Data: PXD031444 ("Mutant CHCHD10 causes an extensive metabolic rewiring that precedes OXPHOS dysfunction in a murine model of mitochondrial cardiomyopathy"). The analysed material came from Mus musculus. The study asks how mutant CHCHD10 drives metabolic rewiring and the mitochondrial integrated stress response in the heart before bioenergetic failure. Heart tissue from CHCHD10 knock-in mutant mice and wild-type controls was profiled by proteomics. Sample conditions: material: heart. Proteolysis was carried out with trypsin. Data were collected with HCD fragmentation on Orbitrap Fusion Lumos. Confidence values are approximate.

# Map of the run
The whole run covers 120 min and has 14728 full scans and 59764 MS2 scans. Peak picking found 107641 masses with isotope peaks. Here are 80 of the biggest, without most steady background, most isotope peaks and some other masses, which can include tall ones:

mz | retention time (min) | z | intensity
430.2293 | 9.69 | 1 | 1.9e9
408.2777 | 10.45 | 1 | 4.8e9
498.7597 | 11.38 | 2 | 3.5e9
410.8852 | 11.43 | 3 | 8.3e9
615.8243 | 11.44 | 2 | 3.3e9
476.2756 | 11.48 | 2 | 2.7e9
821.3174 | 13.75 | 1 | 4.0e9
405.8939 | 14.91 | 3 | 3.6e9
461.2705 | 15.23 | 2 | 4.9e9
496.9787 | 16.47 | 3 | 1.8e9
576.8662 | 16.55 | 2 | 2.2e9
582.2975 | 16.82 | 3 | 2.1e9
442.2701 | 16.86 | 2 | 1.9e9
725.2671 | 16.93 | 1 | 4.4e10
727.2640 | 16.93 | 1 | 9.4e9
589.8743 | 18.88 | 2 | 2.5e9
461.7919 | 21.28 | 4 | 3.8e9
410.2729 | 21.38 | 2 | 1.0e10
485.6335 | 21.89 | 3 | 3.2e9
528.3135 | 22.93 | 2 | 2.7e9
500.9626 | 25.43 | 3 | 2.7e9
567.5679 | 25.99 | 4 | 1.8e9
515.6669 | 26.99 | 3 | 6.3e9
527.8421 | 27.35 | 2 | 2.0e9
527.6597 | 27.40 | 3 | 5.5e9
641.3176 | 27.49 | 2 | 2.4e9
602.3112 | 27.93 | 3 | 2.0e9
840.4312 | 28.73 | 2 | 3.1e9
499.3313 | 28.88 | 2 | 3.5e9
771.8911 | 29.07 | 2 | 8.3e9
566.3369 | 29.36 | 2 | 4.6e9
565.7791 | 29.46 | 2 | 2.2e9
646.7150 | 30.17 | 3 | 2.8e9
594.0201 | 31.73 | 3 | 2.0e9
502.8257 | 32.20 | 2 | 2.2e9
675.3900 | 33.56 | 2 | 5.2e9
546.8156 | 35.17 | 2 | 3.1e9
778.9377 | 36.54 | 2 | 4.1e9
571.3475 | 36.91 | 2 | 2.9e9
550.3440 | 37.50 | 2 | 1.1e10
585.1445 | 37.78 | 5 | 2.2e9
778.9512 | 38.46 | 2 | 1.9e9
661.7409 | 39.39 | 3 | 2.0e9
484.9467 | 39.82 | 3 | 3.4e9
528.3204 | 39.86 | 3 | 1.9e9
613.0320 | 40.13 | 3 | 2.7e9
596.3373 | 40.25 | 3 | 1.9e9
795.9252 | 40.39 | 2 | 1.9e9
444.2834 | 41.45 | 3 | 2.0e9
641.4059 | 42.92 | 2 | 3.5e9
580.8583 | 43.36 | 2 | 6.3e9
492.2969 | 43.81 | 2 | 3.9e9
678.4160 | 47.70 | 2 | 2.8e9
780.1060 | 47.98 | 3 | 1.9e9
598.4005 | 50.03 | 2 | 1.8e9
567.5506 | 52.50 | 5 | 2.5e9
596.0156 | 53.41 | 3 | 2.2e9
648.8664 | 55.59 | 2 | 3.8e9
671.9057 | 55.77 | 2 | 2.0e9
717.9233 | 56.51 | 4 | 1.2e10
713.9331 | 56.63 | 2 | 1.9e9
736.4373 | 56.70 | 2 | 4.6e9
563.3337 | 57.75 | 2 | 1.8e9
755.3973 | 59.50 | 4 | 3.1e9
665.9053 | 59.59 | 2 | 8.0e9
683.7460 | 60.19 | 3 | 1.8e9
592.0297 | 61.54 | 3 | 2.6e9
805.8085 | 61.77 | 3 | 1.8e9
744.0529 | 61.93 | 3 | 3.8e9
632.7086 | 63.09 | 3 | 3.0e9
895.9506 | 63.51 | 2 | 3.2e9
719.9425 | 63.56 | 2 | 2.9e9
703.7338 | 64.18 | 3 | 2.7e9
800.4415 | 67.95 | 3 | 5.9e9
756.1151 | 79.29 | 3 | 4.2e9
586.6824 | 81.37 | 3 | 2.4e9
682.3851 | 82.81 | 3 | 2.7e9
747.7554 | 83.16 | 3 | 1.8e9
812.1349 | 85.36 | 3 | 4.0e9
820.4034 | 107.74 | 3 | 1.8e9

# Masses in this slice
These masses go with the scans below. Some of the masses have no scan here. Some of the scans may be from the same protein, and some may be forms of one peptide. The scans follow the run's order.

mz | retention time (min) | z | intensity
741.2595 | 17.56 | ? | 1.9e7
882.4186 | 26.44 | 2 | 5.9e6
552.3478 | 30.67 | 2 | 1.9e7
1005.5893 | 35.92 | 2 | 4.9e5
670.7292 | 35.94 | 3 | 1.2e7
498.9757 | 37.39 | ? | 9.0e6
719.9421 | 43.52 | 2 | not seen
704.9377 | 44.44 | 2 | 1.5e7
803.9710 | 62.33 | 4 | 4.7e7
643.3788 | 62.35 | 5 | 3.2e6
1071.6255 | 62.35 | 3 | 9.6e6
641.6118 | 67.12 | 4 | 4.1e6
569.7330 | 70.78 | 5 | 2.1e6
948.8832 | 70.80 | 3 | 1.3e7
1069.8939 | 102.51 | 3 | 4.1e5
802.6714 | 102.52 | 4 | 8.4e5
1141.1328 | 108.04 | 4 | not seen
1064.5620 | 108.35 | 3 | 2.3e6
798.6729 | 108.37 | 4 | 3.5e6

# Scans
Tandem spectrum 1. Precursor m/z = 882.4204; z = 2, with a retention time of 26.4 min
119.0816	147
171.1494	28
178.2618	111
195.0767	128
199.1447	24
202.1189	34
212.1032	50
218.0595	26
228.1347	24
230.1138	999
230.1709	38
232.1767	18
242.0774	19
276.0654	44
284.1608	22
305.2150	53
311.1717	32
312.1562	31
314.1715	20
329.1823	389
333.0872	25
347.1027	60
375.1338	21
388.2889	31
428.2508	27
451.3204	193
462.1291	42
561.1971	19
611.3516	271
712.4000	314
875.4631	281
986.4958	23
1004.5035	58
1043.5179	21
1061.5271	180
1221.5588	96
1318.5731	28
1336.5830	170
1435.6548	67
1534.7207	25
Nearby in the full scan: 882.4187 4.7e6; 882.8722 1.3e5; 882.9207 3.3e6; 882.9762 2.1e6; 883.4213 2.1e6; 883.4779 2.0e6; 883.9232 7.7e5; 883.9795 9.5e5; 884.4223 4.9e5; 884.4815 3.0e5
Peak identities: b2 = 230.11 | b3 = 329.18 | y3 = 712.40 | y4 = 875.46 | y2 = 611.35 | y1 = 451.32 | y6 = 1061.53 | y8 = 1336.58 | y7 = 1221.56 | y9 = 1435.65 | int. C[Carbamidomethyl]GE = 347.10 | y5 = 1004.50 | tag ion = 305.22 | b2-H2O = 212.10 | int. DC[Carbamidomethyl] = 276.07 | int. DC[Carbamidomethyl]GE = 462.13 | a2 = 202.12 | b3-H2O = 311.17 | b3-NH3 = 312.16 | y8-H2O = 1318.57 | int. VV-CO = 171.15 | b4 = 428.25 | int. C[Carbamidomethyl]G = 218.06 | y10 = 1534.72 | int. DC[Carbamidomethyl]G = 333.09 | int. VV = 199.14 | int. QV = 228.13 | y5-H2O = 986.50 | y6-H2O = 1043.52 | int. VDC[Carbamidomethyl] = 375.13 | int. VVD = 314.17
Ranked matches:
1) TQVVDC[Carbamidomethyl]GEYTC[Carbamidomethyl]K[TMTpro]	99%

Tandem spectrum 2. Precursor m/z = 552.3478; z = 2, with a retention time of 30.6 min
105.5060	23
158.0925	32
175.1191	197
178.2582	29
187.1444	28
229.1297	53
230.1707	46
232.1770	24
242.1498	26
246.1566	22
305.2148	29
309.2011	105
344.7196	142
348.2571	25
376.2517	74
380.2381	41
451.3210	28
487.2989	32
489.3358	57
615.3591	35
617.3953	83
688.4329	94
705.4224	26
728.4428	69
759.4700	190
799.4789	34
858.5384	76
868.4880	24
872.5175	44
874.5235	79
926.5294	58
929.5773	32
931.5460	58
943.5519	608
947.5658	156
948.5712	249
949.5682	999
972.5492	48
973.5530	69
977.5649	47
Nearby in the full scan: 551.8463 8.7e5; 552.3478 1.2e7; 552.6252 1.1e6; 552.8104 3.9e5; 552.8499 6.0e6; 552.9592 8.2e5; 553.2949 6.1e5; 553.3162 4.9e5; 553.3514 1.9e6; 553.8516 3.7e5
Peak identities: y1 = 175.12 | b5 = 759.47 | b4 = 688.43 | b3 = 617.40 | b6 = 858.54 | b1 = 376.25 | y7 = 728.44 | b2 = 489.34 | y2-NH3 = 229.13 | y6 = 615.36 | y1-NH3 = 158.09 | b7 = 929.58 | y5 = 487.30 | tag ion = 305.21 | int. AAV = 242.15 | a1 = 348.26 | y2 = 246.16
Ranked matches:
1) [TMTpro]-ALQAAVAR	99%

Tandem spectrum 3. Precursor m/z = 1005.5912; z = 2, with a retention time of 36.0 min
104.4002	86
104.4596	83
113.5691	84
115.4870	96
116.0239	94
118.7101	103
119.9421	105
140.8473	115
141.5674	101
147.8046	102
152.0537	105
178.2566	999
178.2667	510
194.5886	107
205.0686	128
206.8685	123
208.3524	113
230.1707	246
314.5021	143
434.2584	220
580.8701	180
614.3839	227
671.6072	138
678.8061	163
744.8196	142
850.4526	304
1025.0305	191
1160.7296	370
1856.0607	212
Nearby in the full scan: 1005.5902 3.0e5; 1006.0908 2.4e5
Peak identities: y4 = 1160.73 | b5 = 850.45 | y2 = 614.38 | b1 = 434.26 | y4(2+) = 580.87
Ranked matches:
1) [TMTpro]-ELTSDNK[TMTpro]YK[TMTpro]	90%

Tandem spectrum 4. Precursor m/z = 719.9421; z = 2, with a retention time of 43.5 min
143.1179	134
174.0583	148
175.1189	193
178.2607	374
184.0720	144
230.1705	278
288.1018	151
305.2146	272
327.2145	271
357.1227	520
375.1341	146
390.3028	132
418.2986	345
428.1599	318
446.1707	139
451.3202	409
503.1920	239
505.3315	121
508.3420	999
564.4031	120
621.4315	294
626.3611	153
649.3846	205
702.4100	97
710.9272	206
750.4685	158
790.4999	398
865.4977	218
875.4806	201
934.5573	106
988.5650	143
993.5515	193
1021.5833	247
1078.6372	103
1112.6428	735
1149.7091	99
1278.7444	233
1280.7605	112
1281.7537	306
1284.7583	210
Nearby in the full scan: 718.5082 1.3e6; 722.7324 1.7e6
Peak identities: y1 = 451.32 | y4 = 790.50 | b1 = 418.30 | tag ion = 305.21 | y7 = 1021.58 | b4 = 649.38 | b6 = 875.48 | b7 = 988.57 | a1 = 390.30 | b2 = 505.33 | y2 = 564.40 | y6 = 934.56
Ranked matches:
1) [TMTpro]-ISGSPEIK[TMTpro]	99%

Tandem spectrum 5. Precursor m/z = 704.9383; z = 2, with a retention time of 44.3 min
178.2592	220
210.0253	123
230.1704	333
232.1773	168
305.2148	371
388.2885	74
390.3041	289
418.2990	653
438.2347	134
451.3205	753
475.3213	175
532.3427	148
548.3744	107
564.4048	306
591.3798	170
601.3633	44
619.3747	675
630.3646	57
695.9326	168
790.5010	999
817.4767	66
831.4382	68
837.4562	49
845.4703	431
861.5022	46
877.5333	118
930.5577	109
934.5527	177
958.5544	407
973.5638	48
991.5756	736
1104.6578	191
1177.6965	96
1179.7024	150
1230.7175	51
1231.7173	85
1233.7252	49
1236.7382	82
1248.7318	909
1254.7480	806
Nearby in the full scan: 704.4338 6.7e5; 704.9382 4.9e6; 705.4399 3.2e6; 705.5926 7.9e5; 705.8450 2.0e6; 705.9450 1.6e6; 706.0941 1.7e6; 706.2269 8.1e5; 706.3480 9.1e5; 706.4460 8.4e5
Peak identities: y4 = 790.50 | y1 = 451.32 | y7 = 991.58 | b4 = 619.37 | b1 = 418.30 | b6 = 845.47 | b7 = 958.55 | tag ion = 305.21 | y2 = 564.40 | a1 = 390.30 | y6 = 934.55 | b2 = 475.32 | a4 = 591.38 | precursor-H2O(2+) = 695.93 | b3 = 532.34 | y5 = 877.53 | a7 = 930.56 | a6 = 817.48 | y7-H2O = 973.56 | b4-H2O = 601.36
Ranked matches:
1) [TMTpro]-IGGSPEIK[TMTpro]	99%

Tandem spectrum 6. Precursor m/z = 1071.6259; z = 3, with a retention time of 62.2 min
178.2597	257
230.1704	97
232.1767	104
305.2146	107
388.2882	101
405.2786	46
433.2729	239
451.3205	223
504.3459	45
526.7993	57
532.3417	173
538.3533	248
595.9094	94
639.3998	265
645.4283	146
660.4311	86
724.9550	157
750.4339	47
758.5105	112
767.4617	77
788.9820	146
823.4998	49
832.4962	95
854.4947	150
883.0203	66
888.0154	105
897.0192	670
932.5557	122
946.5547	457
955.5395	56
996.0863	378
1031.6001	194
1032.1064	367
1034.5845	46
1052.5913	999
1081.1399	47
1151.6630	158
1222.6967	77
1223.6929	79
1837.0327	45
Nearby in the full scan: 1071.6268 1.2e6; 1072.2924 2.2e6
Peak identities: y7 = 1052.59 | b10(2+) = 897.02 | b11(2+) = 946.55 | b12(2+) = 996.09 | b13(2+)+i = 1032.11 | y3 = 639.40 | y2 = 538.35 | b1 = 433.27 | y1 = 451.32 | b13(2+) = 1031.60 | b2 = 532.34 | y8 = 1151.66 | b7(2+) = 724.96 | y5 = 854.49 | b3 = 645.43 | b8(2+) = 788.98 | b4 = 758.51 | tag ion = 305.21 | b10-H2O(2+) = 888.02 | b9(2+) = 832.50 | b5(2+) = 595.91 | b6(2+) = 660.43 | y9+i = 1223.69 | y4 = 767.46 | y9 = 1222.70 | y7(2+) = 526.80 | y6 = 955.54 | b9-H2O(2+) = 823.50 | b14(2+) = 1081.14 | y4-NH3 = 750.43 | a1 = 405.28 | y7-H2O = 1034.58 | a2 = 504.35
Ranked matches:
1) [TMTpro]-QVLLK[TMTpro]EEQSEVVAVPTSQTSK[TMTpro]	99%

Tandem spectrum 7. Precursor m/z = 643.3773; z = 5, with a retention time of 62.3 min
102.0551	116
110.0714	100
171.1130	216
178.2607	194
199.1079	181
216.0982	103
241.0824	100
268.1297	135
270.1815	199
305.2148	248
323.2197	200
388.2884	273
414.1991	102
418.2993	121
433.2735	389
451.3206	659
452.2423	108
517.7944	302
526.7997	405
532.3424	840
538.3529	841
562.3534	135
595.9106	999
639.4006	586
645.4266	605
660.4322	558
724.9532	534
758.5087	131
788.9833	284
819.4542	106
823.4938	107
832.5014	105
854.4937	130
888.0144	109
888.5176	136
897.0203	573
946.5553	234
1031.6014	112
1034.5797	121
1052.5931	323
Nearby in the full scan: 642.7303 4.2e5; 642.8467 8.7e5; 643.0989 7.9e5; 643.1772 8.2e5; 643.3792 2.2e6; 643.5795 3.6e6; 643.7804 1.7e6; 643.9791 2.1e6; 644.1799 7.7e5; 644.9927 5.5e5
Same neutral mass as scan 6, in a different charge state and at about the same time. The peaks in common include that scan's b11(2+), b13(2+), y1, y2, y3, y5, y7 and y7(2+).
Peak identities: b5(2+) = 595.91 | y2 = 538.35 | b2 = 532.34 | y1 = 451.32 | b3 = 645.43 | y3 = 639.40 | b10(2+) = 897.02 | b6(2+) = 660.43 | b7(2+) = 724.95 | y7(2+) = 526.80 | b1 = 433.27 | y7 = 1052.59 | y7-H2O(2+) = 517.79 | b8(2+) = 788.98 | tag ion = 305.21 | b11(2+) = 946.56 | int. VA = 171.11 | int. VVA = 270.18 | int. PT = 199.11 | b10-H2O(2+)+i = 888.52 | int. K[TMTpro]E = 562.35 | b4 = 758.51 | y5 = 854.49 | y7-H2O = 1034.58 | Imm-E = 102.06 | b13(2+) = 1031.60 | b10-H2O(2+) = 888.01 | b9-H2O(2+) = 823.49 | int. K[TMTpro]EEQ = 819.45 | b9(2+) = 832.50 | int. QS = 216.10 | int. PTSQ = 414.20
Ranked matches:
1) [TMTpro]-QVLLK[TMTpro]EEQSEVVAVPTSQTSK[TMTpro]	99%

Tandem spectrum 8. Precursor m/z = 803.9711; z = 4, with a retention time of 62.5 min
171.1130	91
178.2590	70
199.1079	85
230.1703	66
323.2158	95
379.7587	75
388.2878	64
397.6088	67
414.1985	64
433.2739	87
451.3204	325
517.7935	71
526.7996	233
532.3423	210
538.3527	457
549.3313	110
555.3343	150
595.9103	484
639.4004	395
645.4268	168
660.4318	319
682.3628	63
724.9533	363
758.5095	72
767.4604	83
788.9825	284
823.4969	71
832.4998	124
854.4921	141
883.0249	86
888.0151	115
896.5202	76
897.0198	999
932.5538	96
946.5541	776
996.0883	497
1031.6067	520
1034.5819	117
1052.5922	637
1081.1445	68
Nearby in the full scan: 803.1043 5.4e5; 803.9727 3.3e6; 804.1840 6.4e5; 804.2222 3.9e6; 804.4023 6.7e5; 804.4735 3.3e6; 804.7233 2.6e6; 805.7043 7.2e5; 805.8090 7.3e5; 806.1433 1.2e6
Same neutral mass as scan 6, in a different charge state and at about the same time. Shared peaks include that scan's b14(2+), y1, y2, y3, y4, y5, y7 and y7(2+).
Peak identities: b10(2+) = 897.02 | b11(2+) = 946.55 | y7 = 1052.59 | b13(2+) = 1031.61 | b12(2+) = 996.09 | b5(2+) = 595.91 | y2 = 538.35 | y3 = 639.40 | b7(2+) = 724.95 | y1 = 451.32 | b6(2+) = 660.43 | b8(2+) = 788.98 | y7(2+) = 526.80 | b2 = 532.34 | b3 = 645.43 | y5 = 854.49 | b9(2+) = 832.50 | y7-H2O = 1034.58 | b10-H2O(2+) = 888.02 | int. VA = 171.11 | b1 = 433.27 | int. PT = 199.11 | y4 = 767.46 | b4 = 758.51 | b9-H2O(2+) = 823.50 | y7-H2O(2+) = 517.79 | b14(2+) = 1081.14 | int. PTSQ = 414.20
Ranked matches:
1) [TMTpro]-QVLLK[TMTpro]EEQSEVVAVPTSQTSK[TMTpro]	99%

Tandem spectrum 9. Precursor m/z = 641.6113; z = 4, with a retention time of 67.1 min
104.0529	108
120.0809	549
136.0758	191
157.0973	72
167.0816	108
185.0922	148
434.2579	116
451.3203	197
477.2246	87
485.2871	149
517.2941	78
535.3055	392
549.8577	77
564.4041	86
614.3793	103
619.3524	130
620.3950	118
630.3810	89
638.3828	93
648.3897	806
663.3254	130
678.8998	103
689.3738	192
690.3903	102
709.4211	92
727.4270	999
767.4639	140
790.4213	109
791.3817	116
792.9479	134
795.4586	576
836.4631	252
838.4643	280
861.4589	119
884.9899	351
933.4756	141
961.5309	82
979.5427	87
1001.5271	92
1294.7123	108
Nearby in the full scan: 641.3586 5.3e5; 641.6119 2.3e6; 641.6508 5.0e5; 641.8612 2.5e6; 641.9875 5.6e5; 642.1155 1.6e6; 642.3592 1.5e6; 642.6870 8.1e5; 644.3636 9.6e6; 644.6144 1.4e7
Peak identities: y9(2+) = 727.43 | b3 = 648.39 | b4 = 795.46 | Imm-F = 120.08 | b2 = 535.31 | y12(2+) = 884.99 | y11(2+) = 836.46 | y1 = 451.32 | y9(3+) = 485.29 | int. PS = 185.09 | a4 = 767.46 | y10(2+) = 792.95 | a3 = 620.40 | b1 = 434.26 | Imm-M = 104.05 | int. PS-H2O = 167.08 | y8(2+) = 678.90 | y7(2+) = 614.38 | b3-H2O = 630.38 | b6 = 979.54 | y2 = 564.40 | b6-H2O = 961.53 | b2-H2O = 517.29 | y6(2+) = 549.86 | int. PS-CO = 157.10
Ranked matches:
1) [TMTpro]-ETLFPSMPEEQRLHLK[TMTpro]	99%

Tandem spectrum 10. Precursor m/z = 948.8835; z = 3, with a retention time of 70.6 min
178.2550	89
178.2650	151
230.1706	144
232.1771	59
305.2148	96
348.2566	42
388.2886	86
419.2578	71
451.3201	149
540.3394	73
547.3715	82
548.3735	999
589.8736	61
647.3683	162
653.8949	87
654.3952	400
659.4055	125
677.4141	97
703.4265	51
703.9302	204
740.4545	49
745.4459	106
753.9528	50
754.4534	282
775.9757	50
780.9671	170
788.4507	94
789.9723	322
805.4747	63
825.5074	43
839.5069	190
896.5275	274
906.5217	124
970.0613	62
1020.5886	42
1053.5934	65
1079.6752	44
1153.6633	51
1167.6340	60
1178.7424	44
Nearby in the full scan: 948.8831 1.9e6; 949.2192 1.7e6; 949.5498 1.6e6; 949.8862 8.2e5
Peak identities: y2 = 548.37 | b6(2+) = 654.40 | b9(2+) = 789.97 | b8(2+) = 754.45 | b11(2+) = 896.53 | b7(2+) = 703.93 | b10(2+) = 839.51 | b9-H2O(2+) = 780.97 | b3 = 647.37 | y1 = 451.32 | y3-H2O = 659.41 | y5 = 906.52 | b8-H2O(2+) = 745.45 | y3 = 677.41 | tag ion = 305.21 | y4-NH3 = 788.45 | b4(2+) = 540.34 | b1 = 419.26 | y6 = 1053.59 | y4 = 805.47 | b12(2+) = 970.06 | b5(2+) = 589.87 | y7 = 1167.63 | b4 = 1079.68 | b5 = 1178.74 | b13(2+) = 1020.59
Ranked matches:
1) [TMTpro]-NIDK[TMTpro]VEVTAVNFTQEPK[TMTpro]	99%

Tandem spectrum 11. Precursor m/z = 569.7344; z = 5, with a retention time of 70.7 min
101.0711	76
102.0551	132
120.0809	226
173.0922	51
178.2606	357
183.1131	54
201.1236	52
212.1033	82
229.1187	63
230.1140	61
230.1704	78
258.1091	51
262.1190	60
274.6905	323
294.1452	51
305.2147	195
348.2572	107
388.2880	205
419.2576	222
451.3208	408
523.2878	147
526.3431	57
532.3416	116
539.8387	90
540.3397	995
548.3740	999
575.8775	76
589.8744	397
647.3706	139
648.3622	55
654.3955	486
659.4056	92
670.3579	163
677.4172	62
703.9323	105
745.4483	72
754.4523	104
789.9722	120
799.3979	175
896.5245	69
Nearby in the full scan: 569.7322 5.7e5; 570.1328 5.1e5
The same neutral mass as scan 10, in a different charge state and at about the same time. Recurring here: that scan's b6(2+), b7(2+), b8(2+), b9(2+), b11(2+), y1, y2 and y3.
Peak identities: y2 = 548.37 | b4(2+) = 540.34 | b6(2+) = 654.40 | y1 = 451.32 | b5(2+) = 589.87 | y2(2+) = 274.69 | Imm-F = 120.08 | b1 = 419.26 | tag ion = 305.21 | b3 = 647.37 | Imm-E = 102.06 | b9(2+) = 789.97 | b2 = 532.34 | b7(2+) = 703.93 | b8(2+) = 754.45 | y3-H2O = 659.41 | int. TQ-H2O = 212.10 | Imm-Q = 101.07 | b8-H2O(2+) = 745.45 | b11(2+) = 896.52 | int. ID = 229.12 | y3 = 677.42 | int. TQ = 230.11 | int. NF = 262.12 | int. VT-H2O = 183.11 | int. VT = 201.12 | int. TA = 173.09 | int. QE = 258.11
Ranked matches:
1) [TMTpro]-NIDK[TMTpro]VEVTAVNFTQEPK[TMTpro]	99%

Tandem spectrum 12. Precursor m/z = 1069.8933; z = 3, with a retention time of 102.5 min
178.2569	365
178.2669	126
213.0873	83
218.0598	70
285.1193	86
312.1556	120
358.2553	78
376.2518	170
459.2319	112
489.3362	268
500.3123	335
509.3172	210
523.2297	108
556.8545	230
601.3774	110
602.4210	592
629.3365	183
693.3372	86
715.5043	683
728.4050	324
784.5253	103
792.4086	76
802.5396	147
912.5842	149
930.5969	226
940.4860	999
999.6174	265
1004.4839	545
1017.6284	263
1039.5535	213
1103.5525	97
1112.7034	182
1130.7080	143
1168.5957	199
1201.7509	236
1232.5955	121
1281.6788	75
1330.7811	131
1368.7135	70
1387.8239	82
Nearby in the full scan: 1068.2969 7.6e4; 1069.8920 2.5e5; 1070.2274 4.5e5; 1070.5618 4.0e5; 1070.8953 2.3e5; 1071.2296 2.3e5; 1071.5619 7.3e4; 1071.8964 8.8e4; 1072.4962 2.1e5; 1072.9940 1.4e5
Peak identities: y9-CH4SO = 940.49 | b4 = 715.50 | b3 = 602.42 | y9 = 1004.48 | y7-CH4SO = 728.41 | b2 = 489.34 | b7-H2O = 999.62 | b7 = 1017.63 | b9 = 1201.75 | b6 = 930.60 | y10-CH4SO = 1039.55 | y11-CH4SO = 1168.60 | y6-CH4SO = 629.34 | b8-H2O = 1112.70 | b1 = 376.25 | b6-H2O = 912.58 | b5 = 802.54 | b8 = 1130.71 | b10 = 1330.78 | y11 = 1232.60 | int. VPD = 312.16 | y4-CH4SO = 459.23 | y4 = 523.23 | b5-H2O = 784.53 | y10 = 1103.55 | y6 = 693.34 | int. PD = 213.09 | b11 = 1387.82 | y7 = 792.41 | y12-CH4SO = 1281.68 | y13-CH4SO = 1368.71 | int. GC[Carbamidomethyl] = 218.06
Ranked matches:
1) [TMTpro]-ALLLSQSLAEGC[Carbamidomethyl]VESLEVPDVAVSNM[Oxidation]R	99%

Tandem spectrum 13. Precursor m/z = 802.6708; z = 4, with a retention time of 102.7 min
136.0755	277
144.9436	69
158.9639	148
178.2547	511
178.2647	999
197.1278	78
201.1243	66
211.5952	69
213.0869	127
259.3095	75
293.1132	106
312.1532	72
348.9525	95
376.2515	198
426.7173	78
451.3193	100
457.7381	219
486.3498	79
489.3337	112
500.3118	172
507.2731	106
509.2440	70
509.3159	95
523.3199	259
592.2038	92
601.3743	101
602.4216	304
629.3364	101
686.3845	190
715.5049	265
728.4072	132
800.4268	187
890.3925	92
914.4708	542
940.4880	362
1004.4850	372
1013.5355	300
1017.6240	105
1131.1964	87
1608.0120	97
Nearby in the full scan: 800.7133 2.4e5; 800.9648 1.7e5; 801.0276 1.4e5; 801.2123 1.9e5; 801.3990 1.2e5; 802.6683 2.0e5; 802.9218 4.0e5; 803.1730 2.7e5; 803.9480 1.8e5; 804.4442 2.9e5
Same neutral mass as scan 12, at another charge and at about the same time. Shared peaks include scan 12's b1, b2, b3, b4, b7 and y9.
Peak identities: y9 = 1004.49 | y9-CH4SO = 940.49 | b3 = 602.42 | b4 = 715.50 | b1 = 376.25 | y7-CH4SO = 728.41 | b2 = 489.33 | b7 = 1017.62 | y6-CH4SO = 629.34
Ranked matches:
1) [TMTpro]-ALLLSQSLAEGC[Carbamidomethyl]VESLEVPDVAVSNM[Oxidation]R	60%

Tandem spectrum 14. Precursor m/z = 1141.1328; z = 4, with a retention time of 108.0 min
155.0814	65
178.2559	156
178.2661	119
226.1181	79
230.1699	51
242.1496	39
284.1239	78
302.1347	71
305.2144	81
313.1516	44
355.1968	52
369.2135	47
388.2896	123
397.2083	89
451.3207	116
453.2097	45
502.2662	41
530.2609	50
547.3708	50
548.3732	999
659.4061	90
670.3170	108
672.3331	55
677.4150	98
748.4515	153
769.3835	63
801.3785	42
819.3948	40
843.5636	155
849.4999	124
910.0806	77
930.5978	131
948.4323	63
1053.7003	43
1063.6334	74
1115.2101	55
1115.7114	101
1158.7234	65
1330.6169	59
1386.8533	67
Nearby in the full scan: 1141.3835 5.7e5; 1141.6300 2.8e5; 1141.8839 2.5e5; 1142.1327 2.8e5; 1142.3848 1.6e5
Peak identities: y2 = 548.37 | int. PVTIK[TMTpro] = 843.56 | y4 = 748.45 | y5 = 849.50 | y1 = 451.32 | y15(2+)+i = 1115.71 | y3 = 677.42 | y3-H2O = 659.41 | b4-H2O = 397.21 | tag ion = 305.21 | int. PGA = 226.12 | b3-H2O = 284.12 | y11(2+) = 910.08 | y7 = 1063.63 | b3 = 302.13 | y10 = 1386.85 | y16(2+) = 1158.72 | int. PG = 155.08 | b8 = 948.43 | b12 = 1330.62 | b6-H2O = 672.33 | y15(2+) = 1115.21 | int. PEGVF = 530.26 | int. PGAS = 313.15 | b7-H2O = 801.38 | b7 = 819.39 | int. LQ = 242.15
Ranked matches:
1) EATLQFEEPEGVFPGASSAAQVSPVTIK[TMTpro]PLITLTAEPK[TMTpro]	90%

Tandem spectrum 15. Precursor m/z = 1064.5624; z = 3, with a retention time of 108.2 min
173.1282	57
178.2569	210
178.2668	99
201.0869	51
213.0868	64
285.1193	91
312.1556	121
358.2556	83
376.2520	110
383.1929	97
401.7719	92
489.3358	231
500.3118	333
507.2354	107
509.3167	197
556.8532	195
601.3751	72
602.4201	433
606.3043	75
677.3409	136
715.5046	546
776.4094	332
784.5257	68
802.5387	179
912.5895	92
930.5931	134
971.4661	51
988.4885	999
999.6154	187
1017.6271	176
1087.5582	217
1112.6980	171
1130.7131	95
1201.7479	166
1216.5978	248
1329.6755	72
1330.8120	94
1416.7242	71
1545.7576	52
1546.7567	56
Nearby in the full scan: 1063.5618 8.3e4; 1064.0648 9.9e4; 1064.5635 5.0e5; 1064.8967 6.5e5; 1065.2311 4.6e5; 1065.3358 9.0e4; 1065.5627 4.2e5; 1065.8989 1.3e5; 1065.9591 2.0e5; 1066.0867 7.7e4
Compared with scan 12, the neutral mass is about 15.99 Da lighter. The peaks in common include that scan's b2, b3, b4, b5, b6, b7, b8 and b9. Moved by the same mass: scan 12's y4 to 507.24, y6 to 677.34, y7 to 776.41, y9 to 988.49, y10 to 1087.56.
Peak identities: y9 = 988.49 | b4 = 715.50 | b3 = 602.42 | y7 = 776.41 | y11 = 1216.60 | b2 = 489.34 | y10 = 1087.56 | b7-H2O = 999.62 | b5 = 802.54 | b7 = 1017.63 | b8-H2O = 1112.70 | b9 = 1201.75 | y6 = 677.34 | b6 = 930.59 | int. VPD = 312.16 | b1 = 376.25 | y4 = 507.24 | int. PDVA = 383.19 | b8 = 1130.71 | b6-H2O = 912.59 | y5 = 606.30 | y12 = 1329.68 | y13 = 1416.72 | b5-H2O = 784.53 | int. PD = 213.09 | y14+i = 1546.76 | y14 = 1545.76 | int. AE = 201.09 | y9-NH3 = 971.47
Ranked matches:
1) [TMTpro]-ALLLSQSLAEGC[Carbamidomethyl]VESLEVPDVAVSNMR	99%

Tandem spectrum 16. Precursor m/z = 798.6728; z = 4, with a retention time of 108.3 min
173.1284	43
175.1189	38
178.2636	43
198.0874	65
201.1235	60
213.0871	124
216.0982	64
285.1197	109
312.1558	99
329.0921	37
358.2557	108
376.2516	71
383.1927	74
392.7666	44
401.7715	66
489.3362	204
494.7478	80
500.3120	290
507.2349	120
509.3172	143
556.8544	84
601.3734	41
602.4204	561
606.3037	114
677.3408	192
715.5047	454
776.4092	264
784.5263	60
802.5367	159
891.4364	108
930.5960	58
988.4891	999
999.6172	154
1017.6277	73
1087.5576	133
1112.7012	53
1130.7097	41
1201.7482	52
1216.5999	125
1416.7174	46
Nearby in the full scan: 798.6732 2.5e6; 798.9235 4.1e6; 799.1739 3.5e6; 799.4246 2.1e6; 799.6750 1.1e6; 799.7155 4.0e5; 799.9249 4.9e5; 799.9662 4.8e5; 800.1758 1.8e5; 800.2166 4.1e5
The same neutral mass as scan 15, in a different charge state and at about the same time. Shared peaks include scan 15's y4, y5, y6, y7, y9, y10, y11 and y13.
Peak identities: y9 = 988.49 | b3 = 602.42 | b4 = 715.50 | y7 = 776.41 | b2 = 489.34 | y6 = 677.34 | b5 = 802.54 | b7-H2O = 999.62 | y10 = 1087.56 | y11 = 1216.60 | int. PD = 213.09 | y4 = 507.23 | y5 = 606.30 | y8 = 891.44 | int. VPD = 312.16 | y9(2+) = 494.75 | int. PDVA = 383.19 | b7 = 1017.63 | b1 = 376.25 | int. SQ-H2O = 198.09 | int. SQ = 216.10 | b5-H2O = 784.53 | int. LS = 201.12 | b6 = 930.60 | b8-H2O = 1112.70 | b9 = 1201.75 | y13 = 1416.72 | int. LS-CO = 173.13 | b8 = 1130.71 | y1 = 175.12
Ranked matches:
1) [TMTpro]-ALLLSQSLAEGC[Carbamidomethyl]VESLEVPDVAVSNMR	99%

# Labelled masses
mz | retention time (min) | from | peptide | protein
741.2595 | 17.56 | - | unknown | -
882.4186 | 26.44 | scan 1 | TQVVDC[Carbamidomethyl]GEYTC[Carbamidomethyl]K[TMTpro] | Ttn
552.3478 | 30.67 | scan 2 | [TMTpro]-ALQAAVAR | Ttn
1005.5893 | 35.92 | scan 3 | [TMTpro]-ELTSDNK[TMTpro]YK[TMTpro] | Ttn
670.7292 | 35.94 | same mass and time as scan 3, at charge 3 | [TMTpro]-ELTSDNK[TMTpro]YK[TMTpro] | Ttn
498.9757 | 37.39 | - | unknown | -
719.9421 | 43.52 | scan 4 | [TMTpro]-ISGSPEIK[TMTpro] | Ttn
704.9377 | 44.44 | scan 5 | [TMTpro]-IGGSPEIK[TMTpro] | Ttn
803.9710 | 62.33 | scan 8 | [TMTpro]-QVLLK[TMTpro]EEQSEVVAVPTSQTSK[TMTpro] | Ttn
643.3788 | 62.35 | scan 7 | [TMTpro]-QVLLK[TMTpro]EEQSEVVAVPTSQTSK[TMTpro] | Ttn
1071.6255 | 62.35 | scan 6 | [TMTpro]-QVLLK[TMTpro]EEQSEVVAVPTSQTSK[TMTpro] | Ttn
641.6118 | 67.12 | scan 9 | [TMTpro]-ETLFPSMPEEQRLHLK[TMTpro] | Ttn
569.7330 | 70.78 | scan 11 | [TMTpro]-NIDK[TMTpro]VEVTAVNFTQEPK[TMTpro] | Ttn
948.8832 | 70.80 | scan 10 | [TMTpro]-NIDK[TMTpro]VEVTAVNFTQEPK[TMTpro] | Ttn
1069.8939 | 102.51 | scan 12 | [TMTpro]-ALLLSQSLAEGC[Carbamidomethyl]VESLEVPDVAVSNM[Oxidation]R | Ttn
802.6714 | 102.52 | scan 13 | [TMTpro]-ALLLSQSLAEGC[Carbamidomethyl]VESLEVPDVAVSNM[Oxidation]R (uncertain) | Ttn, if the peptide is right
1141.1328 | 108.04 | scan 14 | EATLQFEEPEGVFPGASSAAQVSPVTIK[TMTpro]PLITLTAEPK[TMTpro] | Ttn
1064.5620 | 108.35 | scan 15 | [TMTpro]-ALLLSQSLAEGC[Carbamidomethyl]VESLEVPDVAVSNMR | Ttn
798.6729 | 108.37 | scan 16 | [TMTpro]-ALLLSQSLAEGC[Carbamidomethyl]VESLEVPDVAVSNMR | Ttn

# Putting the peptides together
- Scans 1, 2, 3, 4, 5, 6, 7, 8, 9, 10, 11, 12, 14, 15 and 16: 10 peptides of Titin (Ttn, A2ASS6). These scans cover residues 3848-3885, 3925-3951, 4002-4022, 4045-4060, 4066-4073, 4085-4101, 4406-4417, 7276-7283, 8217-8224 and 8513-8521 of its 35213 residues. Scan 13 may belong here too.